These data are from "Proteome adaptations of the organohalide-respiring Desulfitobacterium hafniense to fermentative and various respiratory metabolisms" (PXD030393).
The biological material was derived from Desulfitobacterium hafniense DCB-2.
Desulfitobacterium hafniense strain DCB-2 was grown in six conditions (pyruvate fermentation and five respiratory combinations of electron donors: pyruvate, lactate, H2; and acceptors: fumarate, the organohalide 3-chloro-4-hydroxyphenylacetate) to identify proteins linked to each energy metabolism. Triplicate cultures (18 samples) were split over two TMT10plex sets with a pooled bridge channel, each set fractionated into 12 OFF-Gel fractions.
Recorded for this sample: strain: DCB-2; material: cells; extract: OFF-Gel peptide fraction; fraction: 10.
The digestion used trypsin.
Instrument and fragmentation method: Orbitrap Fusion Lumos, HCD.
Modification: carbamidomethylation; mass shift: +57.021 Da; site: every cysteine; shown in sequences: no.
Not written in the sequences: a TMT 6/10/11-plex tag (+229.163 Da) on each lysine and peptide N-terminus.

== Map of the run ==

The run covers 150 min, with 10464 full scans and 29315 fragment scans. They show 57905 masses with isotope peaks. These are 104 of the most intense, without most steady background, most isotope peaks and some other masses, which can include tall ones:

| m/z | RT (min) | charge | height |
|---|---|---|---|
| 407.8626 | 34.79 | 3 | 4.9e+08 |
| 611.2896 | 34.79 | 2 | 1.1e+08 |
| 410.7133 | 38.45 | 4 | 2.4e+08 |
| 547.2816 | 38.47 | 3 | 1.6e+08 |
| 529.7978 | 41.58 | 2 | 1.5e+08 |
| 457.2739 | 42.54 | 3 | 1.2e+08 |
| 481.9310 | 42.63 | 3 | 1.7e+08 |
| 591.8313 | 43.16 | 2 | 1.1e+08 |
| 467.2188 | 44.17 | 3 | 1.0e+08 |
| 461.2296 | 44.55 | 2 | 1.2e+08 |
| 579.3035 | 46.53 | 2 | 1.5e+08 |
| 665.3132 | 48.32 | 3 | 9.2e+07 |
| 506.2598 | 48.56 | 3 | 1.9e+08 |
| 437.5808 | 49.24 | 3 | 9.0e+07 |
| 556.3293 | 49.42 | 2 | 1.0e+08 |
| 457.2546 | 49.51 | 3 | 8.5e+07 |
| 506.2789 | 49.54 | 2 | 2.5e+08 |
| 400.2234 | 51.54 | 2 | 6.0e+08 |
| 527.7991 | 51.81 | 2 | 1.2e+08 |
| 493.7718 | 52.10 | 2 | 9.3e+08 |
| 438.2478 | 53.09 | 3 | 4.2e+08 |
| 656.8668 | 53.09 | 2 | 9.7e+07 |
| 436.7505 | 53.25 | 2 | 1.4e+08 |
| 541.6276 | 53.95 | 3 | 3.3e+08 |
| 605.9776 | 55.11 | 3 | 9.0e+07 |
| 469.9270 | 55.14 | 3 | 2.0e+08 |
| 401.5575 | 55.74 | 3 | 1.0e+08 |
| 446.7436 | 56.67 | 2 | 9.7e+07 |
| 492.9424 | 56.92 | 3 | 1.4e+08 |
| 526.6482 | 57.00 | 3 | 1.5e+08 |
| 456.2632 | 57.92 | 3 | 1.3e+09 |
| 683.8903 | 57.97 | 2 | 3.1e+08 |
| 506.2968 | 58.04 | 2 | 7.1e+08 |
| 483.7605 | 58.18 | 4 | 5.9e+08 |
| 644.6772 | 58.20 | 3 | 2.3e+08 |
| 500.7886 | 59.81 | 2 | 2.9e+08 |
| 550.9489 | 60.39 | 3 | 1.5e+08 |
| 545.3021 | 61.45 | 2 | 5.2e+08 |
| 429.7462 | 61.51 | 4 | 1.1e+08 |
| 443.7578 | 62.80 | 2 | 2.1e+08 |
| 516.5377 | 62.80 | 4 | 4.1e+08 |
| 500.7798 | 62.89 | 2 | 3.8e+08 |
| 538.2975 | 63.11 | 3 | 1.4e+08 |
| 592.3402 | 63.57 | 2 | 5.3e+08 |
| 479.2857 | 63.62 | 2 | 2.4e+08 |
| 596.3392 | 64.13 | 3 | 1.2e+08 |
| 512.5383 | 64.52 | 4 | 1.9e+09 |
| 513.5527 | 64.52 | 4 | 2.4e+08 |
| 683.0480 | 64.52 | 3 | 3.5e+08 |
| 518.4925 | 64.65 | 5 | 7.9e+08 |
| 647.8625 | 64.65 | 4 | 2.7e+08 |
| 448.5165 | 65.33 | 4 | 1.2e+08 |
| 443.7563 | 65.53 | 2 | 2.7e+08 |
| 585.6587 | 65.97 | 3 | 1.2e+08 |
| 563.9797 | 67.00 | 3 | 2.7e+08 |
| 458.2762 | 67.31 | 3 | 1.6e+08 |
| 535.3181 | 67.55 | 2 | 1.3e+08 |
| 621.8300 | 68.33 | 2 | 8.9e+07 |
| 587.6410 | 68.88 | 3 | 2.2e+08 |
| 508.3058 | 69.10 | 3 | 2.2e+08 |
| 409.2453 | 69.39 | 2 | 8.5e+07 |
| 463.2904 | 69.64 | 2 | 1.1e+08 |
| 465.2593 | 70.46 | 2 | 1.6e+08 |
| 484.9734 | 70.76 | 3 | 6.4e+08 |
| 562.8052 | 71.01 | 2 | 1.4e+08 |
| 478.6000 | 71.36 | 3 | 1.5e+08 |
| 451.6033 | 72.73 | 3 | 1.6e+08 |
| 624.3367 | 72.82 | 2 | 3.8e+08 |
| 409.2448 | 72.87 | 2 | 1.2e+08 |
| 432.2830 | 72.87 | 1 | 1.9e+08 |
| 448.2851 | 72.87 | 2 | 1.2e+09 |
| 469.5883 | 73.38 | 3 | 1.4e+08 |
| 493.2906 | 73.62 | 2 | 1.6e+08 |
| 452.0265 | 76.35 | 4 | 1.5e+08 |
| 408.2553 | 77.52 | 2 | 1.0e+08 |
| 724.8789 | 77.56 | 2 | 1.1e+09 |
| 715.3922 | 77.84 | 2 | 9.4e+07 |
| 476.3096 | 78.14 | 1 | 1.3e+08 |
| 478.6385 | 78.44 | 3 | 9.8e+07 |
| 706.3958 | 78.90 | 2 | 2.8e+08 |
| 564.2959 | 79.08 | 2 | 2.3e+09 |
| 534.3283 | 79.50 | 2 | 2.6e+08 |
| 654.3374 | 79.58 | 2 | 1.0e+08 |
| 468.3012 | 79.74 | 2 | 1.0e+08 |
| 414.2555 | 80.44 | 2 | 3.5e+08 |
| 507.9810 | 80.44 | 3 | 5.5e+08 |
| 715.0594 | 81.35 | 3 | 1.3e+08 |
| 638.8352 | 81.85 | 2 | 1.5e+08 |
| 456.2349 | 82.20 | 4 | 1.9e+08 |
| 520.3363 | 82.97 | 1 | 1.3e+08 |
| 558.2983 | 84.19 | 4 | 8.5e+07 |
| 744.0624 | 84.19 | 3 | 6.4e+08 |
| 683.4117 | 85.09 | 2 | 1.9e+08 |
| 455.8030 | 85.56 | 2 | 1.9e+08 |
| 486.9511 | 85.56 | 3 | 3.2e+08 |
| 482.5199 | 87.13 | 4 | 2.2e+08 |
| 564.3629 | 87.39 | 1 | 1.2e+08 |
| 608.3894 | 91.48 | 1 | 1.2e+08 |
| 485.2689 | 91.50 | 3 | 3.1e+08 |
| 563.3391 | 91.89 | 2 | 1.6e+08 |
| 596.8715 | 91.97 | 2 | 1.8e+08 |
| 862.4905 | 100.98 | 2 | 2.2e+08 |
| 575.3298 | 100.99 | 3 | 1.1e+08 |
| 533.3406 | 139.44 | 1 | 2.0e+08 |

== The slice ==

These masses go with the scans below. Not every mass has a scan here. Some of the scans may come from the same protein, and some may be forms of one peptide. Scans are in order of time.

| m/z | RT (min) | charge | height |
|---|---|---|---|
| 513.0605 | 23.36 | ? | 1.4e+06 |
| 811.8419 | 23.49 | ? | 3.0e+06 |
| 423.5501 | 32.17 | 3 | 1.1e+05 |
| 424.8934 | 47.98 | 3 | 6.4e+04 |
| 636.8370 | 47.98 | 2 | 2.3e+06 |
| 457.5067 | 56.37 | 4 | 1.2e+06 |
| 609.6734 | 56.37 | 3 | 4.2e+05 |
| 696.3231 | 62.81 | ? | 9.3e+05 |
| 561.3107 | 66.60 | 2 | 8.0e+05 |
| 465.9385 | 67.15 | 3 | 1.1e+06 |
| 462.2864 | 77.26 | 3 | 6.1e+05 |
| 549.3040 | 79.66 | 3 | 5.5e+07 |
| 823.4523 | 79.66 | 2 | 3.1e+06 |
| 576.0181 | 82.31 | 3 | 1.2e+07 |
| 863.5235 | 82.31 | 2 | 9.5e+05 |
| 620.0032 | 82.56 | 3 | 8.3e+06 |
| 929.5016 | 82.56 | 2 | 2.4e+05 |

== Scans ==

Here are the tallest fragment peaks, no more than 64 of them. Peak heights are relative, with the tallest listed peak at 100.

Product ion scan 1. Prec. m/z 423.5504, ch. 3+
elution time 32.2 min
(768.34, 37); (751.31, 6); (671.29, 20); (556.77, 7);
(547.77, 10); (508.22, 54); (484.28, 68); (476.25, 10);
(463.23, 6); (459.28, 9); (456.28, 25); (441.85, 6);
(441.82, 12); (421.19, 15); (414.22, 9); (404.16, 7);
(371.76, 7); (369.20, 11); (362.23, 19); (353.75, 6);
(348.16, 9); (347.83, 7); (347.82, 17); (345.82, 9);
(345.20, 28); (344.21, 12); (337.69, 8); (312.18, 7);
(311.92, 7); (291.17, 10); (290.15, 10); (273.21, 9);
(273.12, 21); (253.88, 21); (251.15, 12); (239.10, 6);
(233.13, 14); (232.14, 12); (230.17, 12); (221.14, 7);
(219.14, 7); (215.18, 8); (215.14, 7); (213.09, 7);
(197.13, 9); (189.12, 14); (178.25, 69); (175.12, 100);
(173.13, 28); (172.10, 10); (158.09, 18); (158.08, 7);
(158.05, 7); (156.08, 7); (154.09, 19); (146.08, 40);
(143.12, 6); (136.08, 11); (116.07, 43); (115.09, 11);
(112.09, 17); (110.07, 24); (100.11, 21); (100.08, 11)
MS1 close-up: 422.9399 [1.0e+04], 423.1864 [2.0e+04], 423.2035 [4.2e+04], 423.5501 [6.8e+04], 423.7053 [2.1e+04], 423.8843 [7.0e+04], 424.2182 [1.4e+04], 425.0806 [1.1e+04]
Assignments:
| m/z | ion |
|---|---|
| 175.12 | y1 |
| 290.15 | y2 |
| 421.19 | y3 |
| 508.22 | y4 |
| 671.29 | y5 |
| 768.34 | y6 |
| 345.20 | b1 |
| 251.15 | b2^2 |
| 547.77 | b7^2 |
| 158.09 | y1-NH3 |
| 273.12 | y2-NH3 |
| 404.16 | y3-NH3 |
| 751.31 | y6-NH3 |
| 484.28 | b2-NH3 |
| 291.17 | b3-NH3^2 |
| 348.16 | internal PYS |
| 112.09 | immonium R-NH3 |
| 136.08 | immonium Y |
| 230.17 | whole tag |
Best match: DRPYSMDR
Reliability: 99%
From: Argininosuccinate synthase (argG, B8FWX2)

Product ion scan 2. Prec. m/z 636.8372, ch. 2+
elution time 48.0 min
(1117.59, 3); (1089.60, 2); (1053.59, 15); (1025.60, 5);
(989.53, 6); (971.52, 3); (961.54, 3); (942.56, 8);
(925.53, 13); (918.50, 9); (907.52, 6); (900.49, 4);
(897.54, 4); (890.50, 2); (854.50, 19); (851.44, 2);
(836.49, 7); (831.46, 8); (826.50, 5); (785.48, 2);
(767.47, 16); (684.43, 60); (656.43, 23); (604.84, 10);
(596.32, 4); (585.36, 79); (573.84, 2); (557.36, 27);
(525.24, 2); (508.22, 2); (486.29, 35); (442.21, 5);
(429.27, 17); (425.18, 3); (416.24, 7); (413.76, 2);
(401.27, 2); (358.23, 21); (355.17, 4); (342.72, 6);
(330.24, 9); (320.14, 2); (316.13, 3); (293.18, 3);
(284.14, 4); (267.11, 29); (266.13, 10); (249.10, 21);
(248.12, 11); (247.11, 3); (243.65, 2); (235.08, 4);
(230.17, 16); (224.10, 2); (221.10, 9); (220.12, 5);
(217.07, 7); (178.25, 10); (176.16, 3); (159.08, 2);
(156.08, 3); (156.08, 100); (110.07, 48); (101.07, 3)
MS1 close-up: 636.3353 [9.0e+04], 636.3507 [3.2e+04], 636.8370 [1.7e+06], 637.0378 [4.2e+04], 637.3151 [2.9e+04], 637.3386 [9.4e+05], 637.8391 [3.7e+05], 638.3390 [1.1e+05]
Assignments:
| m/z | ion |
|---|---|
| 156.08 | y1 |
| 284.14 | y2 |
| 355.17 | y3 |
| 442.21 | y4 |
| 358.23 | b1 |
| 429.27 | b2 |
| 486.29 | b3 |
| 585.36 | b4 |
| 684.43 | b5 |
| 831.46 | b6 |
| 918.50 | b7 |
| 989.53 | b8 |
| 1117.59 | b9 |
| 266.13 | y2-H2O |
| 267.11 | y2-NH3 |
| 425.18 | y4-NH3 |
| 525.24 | y5-CH4SO |
| 851.44 | y9-CH4SO |
| 767.47 | b6-CH4SO |
| 854.50 | b7-CH4SO |
| 900.49 | b7-H2O |
| 925.53 | b8-CH4SO |
| 971.52 | b8-H2O |
| 1053.59 | b9-CH4SO |
| 330.24 | a1 |
| 401.27 | a2 |
| 557.36 | a4 |
| 656.43 | a5 |
| 890.50 | a7 |
| 961.54 | a8 |
| 1089.60 | a9 |
| 604.84 | precursor-CH4SO^2 |
| 159.08 | internal SA |
| 217.07 | internal M(ox)S-H2O |
| 235.08 | internal M(ox)S |
| 247.11 | internal VM(ox) |
| 101.07 | immonium Q |
| 110.07 | immonium H |
| 230.17 | whole tag |
Best match: QAGVVM(ox)SAQH
Reliability: 99%
From: DNA ligase (ligA, B8FP44)

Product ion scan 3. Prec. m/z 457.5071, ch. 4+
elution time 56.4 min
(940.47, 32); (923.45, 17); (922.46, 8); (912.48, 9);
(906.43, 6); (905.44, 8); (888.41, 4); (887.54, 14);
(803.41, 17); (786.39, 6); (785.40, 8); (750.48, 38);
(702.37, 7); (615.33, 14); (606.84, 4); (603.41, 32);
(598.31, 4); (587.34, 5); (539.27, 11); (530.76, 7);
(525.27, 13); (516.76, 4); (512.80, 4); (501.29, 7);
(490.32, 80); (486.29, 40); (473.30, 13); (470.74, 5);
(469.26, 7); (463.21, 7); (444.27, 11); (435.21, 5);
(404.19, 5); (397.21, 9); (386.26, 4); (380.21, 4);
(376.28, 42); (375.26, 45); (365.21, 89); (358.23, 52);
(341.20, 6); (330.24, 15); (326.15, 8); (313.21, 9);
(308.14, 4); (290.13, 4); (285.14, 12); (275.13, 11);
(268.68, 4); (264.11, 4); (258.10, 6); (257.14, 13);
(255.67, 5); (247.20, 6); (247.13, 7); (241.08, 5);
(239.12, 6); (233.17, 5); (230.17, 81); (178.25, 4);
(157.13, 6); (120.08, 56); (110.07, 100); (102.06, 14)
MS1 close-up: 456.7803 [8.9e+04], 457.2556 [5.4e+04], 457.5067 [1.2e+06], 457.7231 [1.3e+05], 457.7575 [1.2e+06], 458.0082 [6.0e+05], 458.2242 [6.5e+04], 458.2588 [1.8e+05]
Assignments:
| m/z | ion |
|---|---|
| 376.28 | y1 |
| 490.32 | y2 |
| 603.41 | y3 |
| 750.48 | y4 |
| 887.54 | y5 |
| 444.27 | y5^2 |
| 512.80 | y6^2 |
| 606.84 | y8^2 |
| 358.23 | b1 |
| 486.29 | b2 |
| 615.33 | b3 |
| 702.37 | b4 |
| 803.41 | b5 |
| 940.47 | b6 |
| 470.74 | b6^2 |
| 539.27 | b7^2 |
| 473.30 | y2-NH3 |
| 469.26 | b2-NH3 |
| 598.31 | b3-NH3 |
| 785.40 | b5-H2O |
| 786.39 | b5-NH3 |
| 922.46 | b6-H2O |
| 923.45 | b6-NH3 |
| 530.76 | b7-NH3^2 |
| 330.24 | a1 |
| 587.34 | a3 |
| 912.48 | a6 |
| 239.12 | internal TH |
| 247.13 | internal HH-CO |
| 257.14 | internal HF-CO |
| 275.13 | internal HH |
| 285.14 | internal HF |
| 308.14 | internal STH-H2O |
| 326.15 | internal STH |
| 463.21 | internal STHH |
| 102.06 | immonium E |
| 110.07 | immonium H |
| 120.08 | immonium F |
| 230.17 | whole tag |
Best match: QQESTHHFLNK
Reliability: 99%
From: DNA ligase (ligA, B8FP44)

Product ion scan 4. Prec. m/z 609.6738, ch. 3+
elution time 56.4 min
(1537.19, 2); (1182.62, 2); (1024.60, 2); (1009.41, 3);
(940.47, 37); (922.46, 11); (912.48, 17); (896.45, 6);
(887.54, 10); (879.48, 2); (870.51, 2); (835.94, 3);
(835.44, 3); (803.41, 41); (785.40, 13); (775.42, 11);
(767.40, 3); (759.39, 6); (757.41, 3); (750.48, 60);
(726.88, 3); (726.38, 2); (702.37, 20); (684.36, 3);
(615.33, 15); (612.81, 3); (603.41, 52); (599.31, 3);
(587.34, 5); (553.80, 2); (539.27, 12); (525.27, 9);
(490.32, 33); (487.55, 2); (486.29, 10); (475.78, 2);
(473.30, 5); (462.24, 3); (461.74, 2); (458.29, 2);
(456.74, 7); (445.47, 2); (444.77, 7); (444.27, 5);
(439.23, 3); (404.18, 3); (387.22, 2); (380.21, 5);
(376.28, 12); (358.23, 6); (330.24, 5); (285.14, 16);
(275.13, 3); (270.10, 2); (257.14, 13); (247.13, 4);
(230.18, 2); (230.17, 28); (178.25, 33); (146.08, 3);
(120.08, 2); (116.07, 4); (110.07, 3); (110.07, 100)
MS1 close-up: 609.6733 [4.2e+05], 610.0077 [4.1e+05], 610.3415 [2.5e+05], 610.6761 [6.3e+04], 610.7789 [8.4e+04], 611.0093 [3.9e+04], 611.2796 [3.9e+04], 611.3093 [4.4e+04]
The same neutral mass as scan 3, in a different charge state and at about the same time. Shared peaks include scan 3's b6, b7^2, y1, y2, y3, y4, y5 and y5^2.
Assignments:
| m/z | ion |
|---|---|
| 376.28 | y1 |
| 490.32 | y2 |
| 603.41 | y3 |
| 750.48 | y4 |
| 887.54 | y5 |
| 444.27 | y5^2 |
| 1024.60 | y6 |
| 358.23 | b1 |
| 486.29 | b2 |
| 615.33 | b3 |
| 702.37 | b4 |
| 803.41 | b5 |
| 940.47 | b6 |
| 539.27 | b7^2 |
| 612.81 | b8^2 |
| 473.30 | y2-NH3 |
| 870.51 | y5-NH3 |
| 726.88 | y10-NH3^2 |
| 684.36 | b4-H2O |
| 785.40 | b5-H2O |
| 922.46 | b6-H2O |
| 461.74 | b6-H2O^2 |
| 330.24 | a1 |
| 458.29 | a2 |
| 587.34 | a3 |
| 775.42 | a5 |
| 912.48 | a6 |
| 247.13 | internal HH-CO |
| 257.14 | internal HF-CO |
| 275.13 | internal HH |
| 285.14 | internal HF |
| 110.07 | immonium H |
| 120.08 | immonium F |
| 230.17 | whole tag |
Best match: QQESTHHFLNK
Reliability: 99%
From: DNA ligase (ligA, B8FP44)

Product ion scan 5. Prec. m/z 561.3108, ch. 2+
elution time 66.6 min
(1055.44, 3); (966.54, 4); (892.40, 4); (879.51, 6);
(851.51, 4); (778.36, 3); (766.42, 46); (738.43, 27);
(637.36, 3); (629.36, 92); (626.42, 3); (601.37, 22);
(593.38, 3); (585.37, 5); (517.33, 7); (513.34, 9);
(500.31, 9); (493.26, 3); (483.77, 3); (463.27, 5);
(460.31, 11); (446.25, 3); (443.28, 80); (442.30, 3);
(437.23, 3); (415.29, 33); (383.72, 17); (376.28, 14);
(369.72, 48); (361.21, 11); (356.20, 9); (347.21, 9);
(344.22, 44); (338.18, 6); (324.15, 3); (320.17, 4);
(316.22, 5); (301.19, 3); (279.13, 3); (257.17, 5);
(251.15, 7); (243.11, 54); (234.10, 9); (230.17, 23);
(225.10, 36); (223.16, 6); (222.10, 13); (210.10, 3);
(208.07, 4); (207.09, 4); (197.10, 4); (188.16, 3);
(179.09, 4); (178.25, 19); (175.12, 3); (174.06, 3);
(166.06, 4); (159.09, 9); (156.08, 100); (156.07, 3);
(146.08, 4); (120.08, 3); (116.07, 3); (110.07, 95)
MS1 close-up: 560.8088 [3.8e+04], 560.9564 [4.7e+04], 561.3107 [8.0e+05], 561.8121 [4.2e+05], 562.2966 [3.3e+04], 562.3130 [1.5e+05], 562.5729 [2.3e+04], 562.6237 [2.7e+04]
Assignments:
| m/z | ion |
|---|---|
| 156.08 | y1 |
| 243.11 | y2 |
| 356.20 | y3 |
| 493.26 | y4 |
| 344.22 | b1 |
| 443.28 | b2 |
| 629.36 | b3 |
| 766.42 | b4 |
| 383.72 | b4^2 |
| 879.51 | b5 |
| 966.54 | b6 |
| 483.77 | b6^2 |
| 225.10 | y2-H2O |
| 338.18 | y3-H2O |
| 316.22 | a1 |
| 415.29 | a2 |
| 601.37 | a3 |
| 738.43 | a4 |
| 851.51 | a5 |
| 223.16 | internal HL-CO |
| 251.15 | internal HL |
| 324.15 | internal WH |
| 437.23 | internal WHL |
| 110.07 | immonium H |
| 159.09 | immonium W |
| 230.17 | whole tag |
Best match: NVWHLSH
Reliability: 98%
From: Argininosuccinate synthase (argG, B8FWX2)

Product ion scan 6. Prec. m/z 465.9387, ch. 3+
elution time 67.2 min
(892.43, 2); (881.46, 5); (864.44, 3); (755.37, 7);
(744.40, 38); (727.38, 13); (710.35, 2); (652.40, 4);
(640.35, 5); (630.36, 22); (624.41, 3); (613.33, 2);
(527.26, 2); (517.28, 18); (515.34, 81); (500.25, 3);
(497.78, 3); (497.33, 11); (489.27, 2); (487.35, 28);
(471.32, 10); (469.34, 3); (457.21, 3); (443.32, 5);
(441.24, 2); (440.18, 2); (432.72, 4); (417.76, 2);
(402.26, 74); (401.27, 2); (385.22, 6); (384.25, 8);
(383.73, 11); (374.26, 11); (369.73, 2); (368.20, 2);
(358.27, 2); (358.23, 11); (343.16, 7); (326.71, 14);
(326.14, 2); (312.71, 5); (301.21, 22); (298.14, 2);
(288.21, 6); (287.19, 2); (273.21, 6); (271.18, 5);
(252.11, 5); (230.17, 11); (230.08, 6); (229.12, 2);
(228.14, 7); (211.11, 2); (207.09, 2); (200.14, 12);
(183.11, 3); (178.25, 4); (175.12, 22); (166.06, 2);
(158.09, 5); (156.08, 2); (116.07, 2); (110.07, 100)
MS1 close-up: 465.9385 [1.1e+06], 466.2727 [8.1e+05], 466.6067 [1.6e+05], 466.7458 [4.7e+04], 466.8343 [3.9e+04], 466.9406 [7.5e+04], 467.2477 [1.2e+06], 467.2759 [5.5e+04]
Assignments:
| m/z | ion |
|---|---|
| 175.12 | y1 |
| 288.21 | y2 |
| 517.28 | y4 |
| 630.36 | y5 |
| 744.40 | y6 |
| 881.46 | y7 |
| 441.24 | y7^2 |
| 301.21 | b1 |
| 402.26 | b2 |
| 515.34 | b3 |
| 652.40 | b4 |
| 326.71 | b4^2 |
| 383.73 | b5^2 |
| 497.78 | b7^2 |
| 158.09 | y1-NH3 |
| 271.18 | y2-NH3 |
| 385.22 | y3-NH3 |
| 500.25 | y4-NH3 |
| 613.33 | y5-NH3 |
| 727.38 | y6-NH3 |
| 864.44 | y7-NH3 |
| 432.72 | y7-NH3^2 |
| 384.25 | b2-H2O |
| 497.33 | b3-H2O |
| 489.27 | b7-NH3^2 |
| 273.21 | a1 |
| 374.26 | a2 |
| 487.35 | a3 |
| 624.41 | a4 |
| 200.14 | internal NL-CO |
| 228.14 | internal NL |
| 229.12 | internal LD |
| 230.08 | internal DN |
| 252.11 | internal HN |
| 343.16 | internal NLD |
| 457.21 | internal NLDN |
| 110.07 | immonium H |
| 230.17 | whole tag |
Best match: ATLHNLDNIR
Reliability: 99%
From: DNA ligase (ligA, B8FP44)

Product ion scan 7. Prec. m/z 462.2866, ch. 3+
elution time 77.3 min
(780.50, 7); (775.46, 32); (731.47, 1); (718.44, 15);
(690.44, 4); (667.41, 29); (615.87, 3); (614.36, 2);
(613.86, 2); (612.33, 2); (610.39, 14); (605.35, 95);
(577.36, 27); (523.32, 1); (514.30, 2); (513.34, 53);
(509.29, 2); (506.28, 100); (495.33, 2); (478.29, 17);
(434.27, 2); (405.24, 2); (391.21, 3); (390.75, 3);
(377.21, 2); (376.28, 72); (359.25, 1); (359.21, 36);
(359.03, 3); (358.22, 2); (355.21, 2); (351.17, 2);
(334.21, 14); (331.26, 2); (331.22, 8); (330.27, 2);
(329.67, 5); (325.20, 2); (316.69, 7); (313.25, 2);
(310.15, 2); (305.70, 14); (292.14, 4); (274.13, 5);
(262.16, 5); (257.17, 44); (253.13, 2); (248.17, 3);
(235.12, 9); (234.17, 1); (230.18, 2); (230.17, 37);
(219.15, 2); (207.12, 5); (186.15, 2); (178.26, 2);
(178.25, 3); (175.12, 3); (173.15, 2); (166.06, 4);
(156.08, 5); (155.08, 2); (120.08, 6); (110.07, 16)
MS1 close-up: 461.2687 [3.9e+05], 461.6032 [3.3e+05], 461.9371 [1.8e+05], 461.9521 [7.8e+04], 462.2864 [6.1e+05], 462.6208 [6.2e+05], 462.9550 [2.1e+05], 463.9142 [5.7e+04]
Assignments:
| m/z | ion |
|---|---|
| 376.28 | y1 |
| 513.34 | y2 |
| 257.17 | y2^2 |
| 610.39 | y3 |
| 305.70 | y3^2 |
| 667.41 | y4 |
| 334.21 | y4^2 |
| 780.50 | y5 |
| 390.75 | y5^2 |
| 359.21 | b1 |
| 506.28 | b2 |
| 605.35 | b3 |
| 718.44 | b4 |
| 775.46 | b5 |
| 359.25 | y1-NH3 |
| 495.33 | y2-H2O |
| 331.22 | a1 |
| 478.29 | a2 |
| 577.36 | a3 |
| 690.44 | a4 |
| 155.08 | internal GP |
| 207.12 | internal PH-CO |
| 235.12 | internal PH |
| 292.14 | internal GPH |
| 110.07 | immonium H |
| 120.08 | immonium F |
| 230.17 | whole tag |
Best match: EFVIGPHK
Reliability: 99%
From: Uncharacterized protein (Dhaf_4417, B8FVM0)

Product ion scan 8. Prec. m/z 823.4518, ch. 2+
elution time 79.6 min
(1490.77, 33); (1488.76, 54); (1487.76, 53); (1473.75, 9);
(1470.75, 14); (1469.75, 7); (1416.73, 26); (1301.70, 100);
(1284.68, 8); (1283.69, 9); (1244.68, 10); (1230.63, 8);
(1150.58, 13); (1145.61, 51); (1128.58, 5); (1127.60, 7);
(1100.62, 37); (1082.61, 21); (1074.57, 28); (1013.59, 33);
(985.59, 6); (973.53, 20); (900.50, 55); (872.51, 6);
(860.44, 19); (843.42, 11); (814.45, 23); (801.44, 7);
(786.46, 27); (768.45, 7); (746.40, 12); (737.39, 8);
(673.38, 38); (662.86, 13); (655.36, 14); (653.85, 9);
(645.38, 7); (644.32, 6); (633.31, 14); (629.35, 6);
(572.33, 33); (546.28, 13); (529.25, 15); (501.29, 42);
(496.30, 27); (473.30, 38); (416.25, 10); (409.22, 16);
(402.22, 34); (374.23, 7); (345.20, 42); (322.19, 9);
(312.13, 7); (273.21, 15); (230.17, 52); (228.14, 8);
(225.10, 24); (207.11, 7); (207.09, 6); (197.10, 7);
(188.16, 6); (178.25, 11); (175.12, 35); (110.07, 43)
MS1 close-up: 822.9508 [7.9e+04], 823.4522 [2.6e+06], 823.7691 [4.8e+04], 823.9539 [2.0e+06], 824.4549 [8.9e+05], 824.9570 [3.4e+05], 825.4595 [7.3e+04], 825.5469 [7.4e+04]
Assignments:
| m/z | ion |
|---|---|
| 175.12 | y1 |
| 322.19 | y2 |
| 409.22 | y3 |
| 546.28 | y4 |
| 633.31 | y5 |
| 746.40 | y6 |
| 860.44 | y7 |
| 973.53 | y8 |
| 1074.57 | y9 |
| 1145.61 | y10 |
| 1244.68 | y11 |
| 1301.70 | y12 |
| 345.20 | b1 |
| 402.22 | b2 |
| 501.29 | b3 |
| 572.33 | b4 |
| 673.38 | b5 |
| 786.46 | b6 |
| 900.50 | b7 |
| 1013.59 | b8 |
| 1100.62 | b9 |
| 662.86 | b11^2 |
| 529.25 | y4-NH3 |
| 843.42 | y7-NH3 |
| 1127.60 | y10-H2O |
| 1128.58 | y10-NH3 |
| 1283.69 | y12-H2O |
| 1284.68 | y12-NH3 |
| 655.36 | b5-H2O |
| 768.45 | b6-H2O |
| 1082.61 | b9-H2O |
| 653.85 | b11-H2O^2 |
| 374.23 | a2 |
| 473.30 | a3 |
| 645.38 | a5 |
| 872.51 | a7 |
| 985.59 | a8 |
| 814.45 | precursor-H2O^2 |
| 197.10 | internal SH-CO |
| 207.09 | internal SH-H2O |
| 225.10 | internal SH |
| 228.14 | internal LN |
| 312.13 | internal SHS |
| 110.07 | immonium H |
| 230.17 | whole tag |
Best match: DGVATLNLSHSFR
Reliability: 99%
From: Spore germination protein-like protein (Dhaf_4218, B8FTY3)

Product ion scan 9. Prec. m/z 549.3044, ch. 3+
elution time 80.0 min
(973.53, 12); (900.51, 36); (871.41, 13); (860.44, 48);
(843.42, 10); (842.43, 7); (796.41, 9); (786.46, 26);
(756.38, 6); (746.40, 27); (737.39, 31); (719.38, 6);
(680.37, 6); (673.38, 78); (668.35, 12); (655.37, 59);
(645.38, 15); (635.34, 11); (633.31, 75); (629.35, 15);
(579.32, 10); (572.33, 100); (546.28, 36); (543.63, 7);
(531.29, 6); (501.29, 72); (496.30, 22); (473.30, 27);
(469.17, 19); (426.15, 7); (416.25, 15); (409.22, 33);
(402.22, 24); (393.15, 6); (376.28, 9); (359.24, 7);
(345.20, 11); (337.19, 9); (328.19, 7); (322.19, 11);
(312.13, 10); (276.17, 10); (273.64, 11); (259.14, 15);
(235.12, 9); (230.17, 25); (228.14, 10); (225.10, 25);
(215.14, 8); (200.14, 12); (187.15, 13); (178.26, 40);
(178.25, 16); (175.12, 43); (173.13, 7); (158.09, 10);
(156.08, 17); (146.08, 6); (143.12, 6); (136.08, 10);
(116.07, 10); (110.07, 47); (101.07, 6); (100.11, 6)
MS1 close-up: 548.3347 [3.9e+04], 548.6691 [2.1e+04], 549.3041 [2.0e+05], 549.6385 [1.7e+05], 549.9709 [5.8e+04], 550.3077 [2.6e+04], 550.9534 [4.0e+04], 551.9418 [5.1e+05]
Same neutral mass as scan 8, at another charge and at about the same time. Shared peaks include scan 8's y1, y2, y3, y4, y5, y6, y7 and y8.
Assignments:
| m/z | ion |
|---|---|
| 175.12 | y1 |
| 322.19 | y2 |
| 409.22 | y3 |
| 546.28 | y4 |
| 273.64 | y4^2 |
| 633.31 | y5 |
| 746.40 | y6 |
| 860.44 | y7 |
| 973.53 | y8 |
| 345.20 | b1 |
| 402.22 | b2 |
| 501.29 | b3 |
| 572.33 | b4 |
| 673.38 | b5 |
| 786.46 | b6 |
| 900.51 | b7 |
| 158.09 | y1-NH3 |
| 842.43 | y7-H2O |
| 843.42 | y7-NH3 |
| 655.37 | b5-H2O |
| 473.30 | a3 |
| 645.38 | a5 |
| 543.63 | precursor-NH3^3 |
| 187.15 | internal TL-CO |
| 200.14 | internal LN-CO |
| 215.14 | internal TL |
| 225.10 | internal SH |
| 228.14 | internal LN |
| 312.13 | internal SHS |
| 110.07 | immonium H |
| 230.17 | whole tag |
Best match: DGVATLNLSHSFR
Reliability: 99%
From: Spore germination protein-like protein (Dhaf_4218, B8FTY3)

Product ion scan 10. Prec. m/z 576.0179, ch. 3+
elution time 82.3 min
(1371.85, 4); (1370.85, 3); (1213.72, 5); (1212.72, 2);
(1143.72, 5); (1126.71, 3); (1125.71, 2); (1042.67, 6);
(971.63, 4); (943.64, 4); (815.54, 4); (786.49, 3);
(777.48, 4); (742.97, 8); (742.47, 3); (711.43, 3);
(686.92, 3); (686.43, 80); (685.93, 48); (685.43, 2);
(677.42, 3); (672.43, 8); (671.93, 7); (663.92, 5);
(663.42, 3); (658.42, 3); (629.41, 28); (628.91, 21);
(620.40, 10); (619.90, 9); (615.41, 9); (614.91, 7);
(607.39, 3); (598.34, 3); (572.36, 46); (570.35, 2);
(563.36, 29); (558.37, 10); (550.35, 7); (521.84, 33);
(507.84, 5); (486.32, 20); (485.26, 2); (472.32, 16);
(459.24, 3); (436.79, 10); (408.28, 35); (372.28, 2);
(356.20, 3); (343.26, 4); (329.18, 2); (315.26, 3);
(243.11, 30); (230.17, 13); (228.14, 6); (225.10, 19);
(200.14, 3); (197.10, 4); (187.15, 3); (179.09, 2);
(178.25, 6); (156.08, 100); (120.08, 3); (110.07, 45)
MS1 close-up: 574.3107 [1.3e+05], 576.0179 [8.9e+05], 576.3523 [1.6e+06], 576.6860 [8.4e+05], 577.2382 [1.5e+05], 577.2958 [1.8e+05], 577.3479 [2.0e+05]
Assignments:
| m/z | ion |
|---|---|
| 156.08 | y1 |
| 243.11 | y2 |
| 356.20 | y3 |
| 343.26 | b1 |
| 815.54 | b3 |
| 408.28 | b3^2 |
| 436.79 | b4^2 |
| 971.63 | b5 |
| 486.32 | b5^2 |
| 1042.67 | b6 |
| 521.84 | b6^2 |
| 1143.72 | b7 |
| 572.36 | b7^2 |
| 628.91 | b8^2 |
| 1370.85 | b9 |
| 685.93 | b9^2 |
| 742.47 | b10^2 |
| 225.10 | y2-H2O |
| 1125.71 | b7-H2O |
| 563.36 | b7-H2O^2 |
| 619.90 | b8-H2O^2 |
| 777.48 | b11-NH3^2 |
| 315.26 | a1 |
| 943.64 | a5 |
| 570.35 | precursor-NH3^3 |
| 200.14 | internal LN-CO |
| 228.14 | internal LN |
| 329.18 | internal TLN |
| 110.07 | immonium H |
| 230.17 | whole tag |
| 620.40 | b8-H2O^2 isotope |
| 629.41 | b8^2 isotope |
| 686.43 | b9^2 isotope |
| 1126.71 | b7-H2O isotope |
| 1371.85 | b9 isotope |
Best match: IKDGVATLNLSH
Reliability: 99%
From: Spore germination protein-like protein (Dhaf_4218, B8FTY3)

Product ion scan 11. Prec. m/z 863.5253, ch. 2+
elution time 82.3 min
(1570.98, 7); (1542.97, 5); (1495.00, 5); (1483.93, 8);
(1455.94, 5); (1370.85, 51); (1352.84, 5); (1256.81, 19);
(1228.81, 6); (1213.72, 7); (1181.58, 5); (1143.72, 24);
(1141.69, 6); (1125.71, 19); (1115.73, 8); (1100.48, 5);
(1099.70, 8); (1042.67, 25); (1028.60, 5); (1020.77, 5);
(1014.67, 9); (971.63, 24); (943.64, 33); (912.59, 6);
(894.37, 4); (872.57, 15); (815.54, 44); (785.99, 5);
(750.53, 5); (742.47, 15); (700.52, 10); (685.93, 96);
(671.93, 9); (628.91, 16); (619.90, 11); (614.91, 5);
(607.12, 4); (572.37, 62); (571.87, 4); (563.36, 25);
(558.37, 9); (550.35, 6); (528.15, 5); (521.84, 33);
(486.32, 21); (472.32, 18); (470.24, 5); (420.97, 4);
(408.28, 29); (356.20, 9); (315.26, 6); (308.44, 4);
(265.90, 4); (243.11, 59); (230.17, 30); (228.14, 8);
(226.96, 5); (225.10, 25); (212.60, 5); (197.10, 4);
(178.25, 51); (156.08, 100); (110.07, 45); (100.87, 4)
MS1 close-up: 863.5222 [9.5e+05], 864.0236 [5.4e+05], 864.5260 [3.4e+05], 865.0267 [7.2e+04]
The same neutral mass as scan 10, at another charge and at about the same time. Recurring here: scan 10's b7^2, b8^2, b9, b9^2, b10^2, y1, y2 and y3.
Assignments:
| m/z | ion |
|---|---|
| 156.08 | y1 |
| 243.11 | y2 |
| 356.20 | y3 |
| 470.24 | y4 |
| 700.52 | b2 |
| 815.54 | b3 |
| 872.57 | b4 |
| 971.63 | b5 |
| 1042.67 | b6 |
| 521.84 | b6^2 |
| 1143.72 | b7 |
| 572.37 | b7^2 |
| 1256.81 | b8 |
| 628.91 | b8^2 |
| 1370.85 | b9 |
| 685.93 | b9^2 |
| 1483.93 | b10 |
| 742.47 | b10^2 |
| 1570.98 | b11 |
| 785.99 | b11^2 |
| 225.10 | y2-H2O |
| 1125.71 | b7-H2O |
| 563.36 | b7-H2O^2 |
| 619.90 | b8-H2O^2 |
| 1352.84 | b9-H2O |
| 315.26 | a1 |
| 943.64 | a5 |
| 1115.73 | a7 |
| 1228.81 | a8 |
| 1455.94 | a10 |
| 1542.97 | a11 |
| 228.14 | internal LN |
| 110.07 | immonium H |
| 230.17 | whole tag |
Best match: IKDGVATLNLSH
Reliability: 98%
From: Spore germination protein-like protein (Dhaf_4218, B8FTY3)

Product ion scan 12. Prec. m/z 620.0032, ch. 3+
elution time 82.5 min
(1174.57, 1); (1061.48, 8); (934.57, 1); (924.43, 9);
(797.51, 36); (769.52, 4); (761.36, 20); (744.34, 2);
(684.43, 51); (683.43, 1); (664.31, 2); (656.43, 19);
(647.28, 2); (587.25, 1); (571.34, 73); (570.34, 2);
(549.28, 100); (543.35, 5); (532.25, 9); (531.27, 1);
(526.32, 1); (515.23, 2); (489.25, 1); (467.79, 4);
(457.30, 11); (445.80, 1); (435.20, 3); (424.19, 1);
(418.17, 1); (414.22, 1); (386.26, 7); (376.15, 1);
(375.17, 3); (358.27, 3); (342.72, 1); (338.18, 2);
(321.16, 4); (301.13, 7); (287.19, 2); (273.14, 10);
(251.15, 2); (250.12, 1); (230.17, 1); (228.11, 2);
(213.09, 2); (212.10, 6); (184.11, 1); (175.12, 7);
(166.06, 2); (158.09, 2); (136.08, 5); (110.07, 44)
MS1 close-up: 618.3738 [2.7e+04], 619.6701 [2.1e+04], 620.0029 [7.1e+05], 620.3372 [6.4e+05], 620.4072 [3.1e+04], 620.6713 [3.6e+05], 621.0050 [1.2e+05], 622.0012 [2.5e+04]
Assignments:
| m/z | ion |
|---|---|
| 175.12 | y1 |
| 338.18 | y2 |
| 549.28 | y4 |
| 664.31 | y5 |
| 761.36 | y6 |
| 924.43 | y7 |
| 1061.48 | y8 |
| 1174.57 | y9 |
| 287.19 | b1 |
| 386.26 | b2 |
| 457.30 | b3 |
| 571.34 | b4 |
| 684.43 | b5 |
| 797.51 | b6 |
| 934.57 | b7 |
| 467.79 | b7^2 |
| 158.09 | y1-NH3 |
| 321.16 | y2-NH3 |
| 435.20 | y3-NH3 |
| 531.27 | y4-H2O |
| 532.25 | y4-NH3 |
| 647.28 | y5-NH3 |
| 744.34 | y6-NH3 |
| 358.27 | a2 |
| 543.35 | a4 |
| 656.43 | a5 |
| 769.52 | a6 |
| 184.11 | internal PN-CO |
| 212.10 | internal PN |
| 213.09 | internal PD |
| 251.15 | internal IH |
| 273.14 | internal HY-CO |
| 301.13 | internal HY |
| 375.17 | internal PNY |
| 376.15 | internal YPD |
| 414.22 | internal IHY |
| 424.19 | internal PDPN |
| 587.25 | internal PDPNY |
| 110.07 | immonium H |
| 136.08 | immonium Y |
| 230.17 | whole tag |
Best match: GVANIIHYPDPNYR
Reliability: 99%
From: Aminotransferase (Dhaf_1309, B8G247)

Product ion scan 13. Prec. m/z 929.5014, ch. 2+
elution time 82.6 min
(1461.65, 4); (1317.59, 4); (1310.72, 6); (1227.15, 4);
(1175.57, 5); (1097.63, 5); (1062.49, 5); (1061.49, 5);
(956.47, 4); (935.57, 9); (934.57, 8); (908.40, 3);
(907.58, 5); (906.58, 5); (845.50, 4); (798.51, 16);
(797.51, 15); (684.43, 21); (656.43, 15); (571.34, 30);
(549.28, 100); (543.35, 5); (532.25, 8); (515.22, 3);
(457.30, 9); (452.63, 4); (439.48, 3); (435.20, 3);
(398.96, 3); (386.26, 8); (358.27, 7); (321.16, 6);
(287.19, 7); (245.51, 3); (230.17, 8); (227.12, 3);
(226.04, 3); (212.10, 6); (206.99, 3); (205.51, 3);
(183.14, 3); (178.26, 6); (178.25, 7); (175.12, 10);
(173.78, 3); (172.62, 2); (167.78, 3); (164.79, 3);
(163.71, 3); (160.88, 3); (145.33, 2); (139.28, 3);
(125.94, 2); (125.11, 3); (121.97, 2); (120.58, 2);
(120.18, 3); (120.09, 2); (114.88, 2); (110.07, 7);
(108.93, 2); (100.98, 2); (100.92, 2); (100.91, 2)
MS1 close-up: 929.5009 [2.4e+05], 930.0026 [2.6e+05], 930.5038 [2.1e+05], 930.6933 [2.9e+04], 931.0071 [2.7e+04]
The same neutral mass as scan 12, at another charge and at about the same time. The peaks in common include scan 12's b3, b4, b5, b6, b7, y1, y4 and y8.
Assignments:
| m/z | ion |
|---|---|
| 175.12 | y1 |
| 549.28 | y4 |
| 1061.49 | y8 |
| 287.19 | b1 |
| 386.26 | b2 |
| 457.30 | b3 |
| 571.34 | b4 |
| 684.43 | b5 |
| 797.51 | b6 |
| 934.57 | b7 |
| 1097.63 | b8 |
| 321.16 | y2-NH3 |
| 435.20 | y3-NH3 |
| 532.25 | y4-NH3 |
| 358.27 | a2 |
| 543.35 | a4 |
| 656.43 | a5 |
| 906.58 | a7 |
| 212.10 | internal PN |
| 110.07 | immonium H |
| 230.17 | whole tag |
| 907.58 | a7 isotope |
| 935.57 | b7 isotope |
| 1062.49 | y8 isotope |
Best match: GVANIIHYPDPNYR
Reliability: 99%
From: Aminotransferase (Dhaf_1309, B8G247)

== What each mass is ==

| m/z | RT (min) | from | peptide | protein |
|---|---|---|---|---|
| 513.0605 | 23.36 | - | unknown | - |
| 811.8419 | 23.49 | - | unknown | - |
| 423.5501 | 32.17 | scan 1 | DRPYSMDR | argG |
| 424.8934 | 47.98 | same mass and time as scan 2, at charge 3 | QAGVVM(ox)SAQH | ligA |
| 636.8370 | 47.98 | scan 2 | QAGVVM(ox)SAQH | ligA |
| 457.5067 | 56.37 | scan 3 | QQESTHHFLNK | ligA |
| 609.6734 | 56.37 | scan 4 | QQESTHHFLNK | ligA |
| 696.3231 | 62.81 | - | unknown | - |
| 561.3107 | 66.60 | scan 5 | NVWHLSH | argG |
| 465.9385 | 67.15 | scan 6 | ATLHNLDNIR | ligA |
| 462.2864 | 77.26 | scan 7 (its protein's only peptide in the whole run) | EFVIGPHK | Uncharacterized protein (B8FVM0) (rests on one peptide) |
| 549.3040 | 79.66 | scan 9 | DGVATLNLSHSFR | Spore germination protein-like protein (B8FTY3) |
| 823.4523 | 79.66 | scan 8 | DGVATLNLSHSFR | Spore germination protein-like protein (B8FTY3) |
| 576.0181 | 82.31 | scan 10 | IKDGVATLNLSH | Spore germination protein-like protein (B8FTY3) |
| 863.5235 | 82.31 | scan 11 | IKDGVATLNLSH | Spore germination protein-like protein (B8FTY3) |
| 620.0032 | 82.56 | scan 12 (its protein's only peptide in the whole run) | GVANIIHYPDPNYR | Aminotransferase (B8G247) (rests on one peptide) |
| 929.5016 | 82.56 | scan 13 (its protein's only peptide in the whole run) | GVANIIHYPDPNYR | Aminotransferase (B8G247) (rests on one peptide) |

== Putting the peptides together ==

- Scans 1 and 5: 2 peptides of Argininosuccinate synthase (argG, B8FWX2). These scans cover residues 170-184 of its 401 residues.
- Scans 2, 3, 4 and 6: 3 peptides of DNA ligase (ligA, B8FP44). These scans cover residues 350-359, 558-568 and 571-580 of its 659 residues.
- Scans 8, 9, 10 and 11: 2 peptides of Spore germination protein-like protein (Dhaf_4218, B8FTY3). These scans cover residues 120-134 of its 195 residues.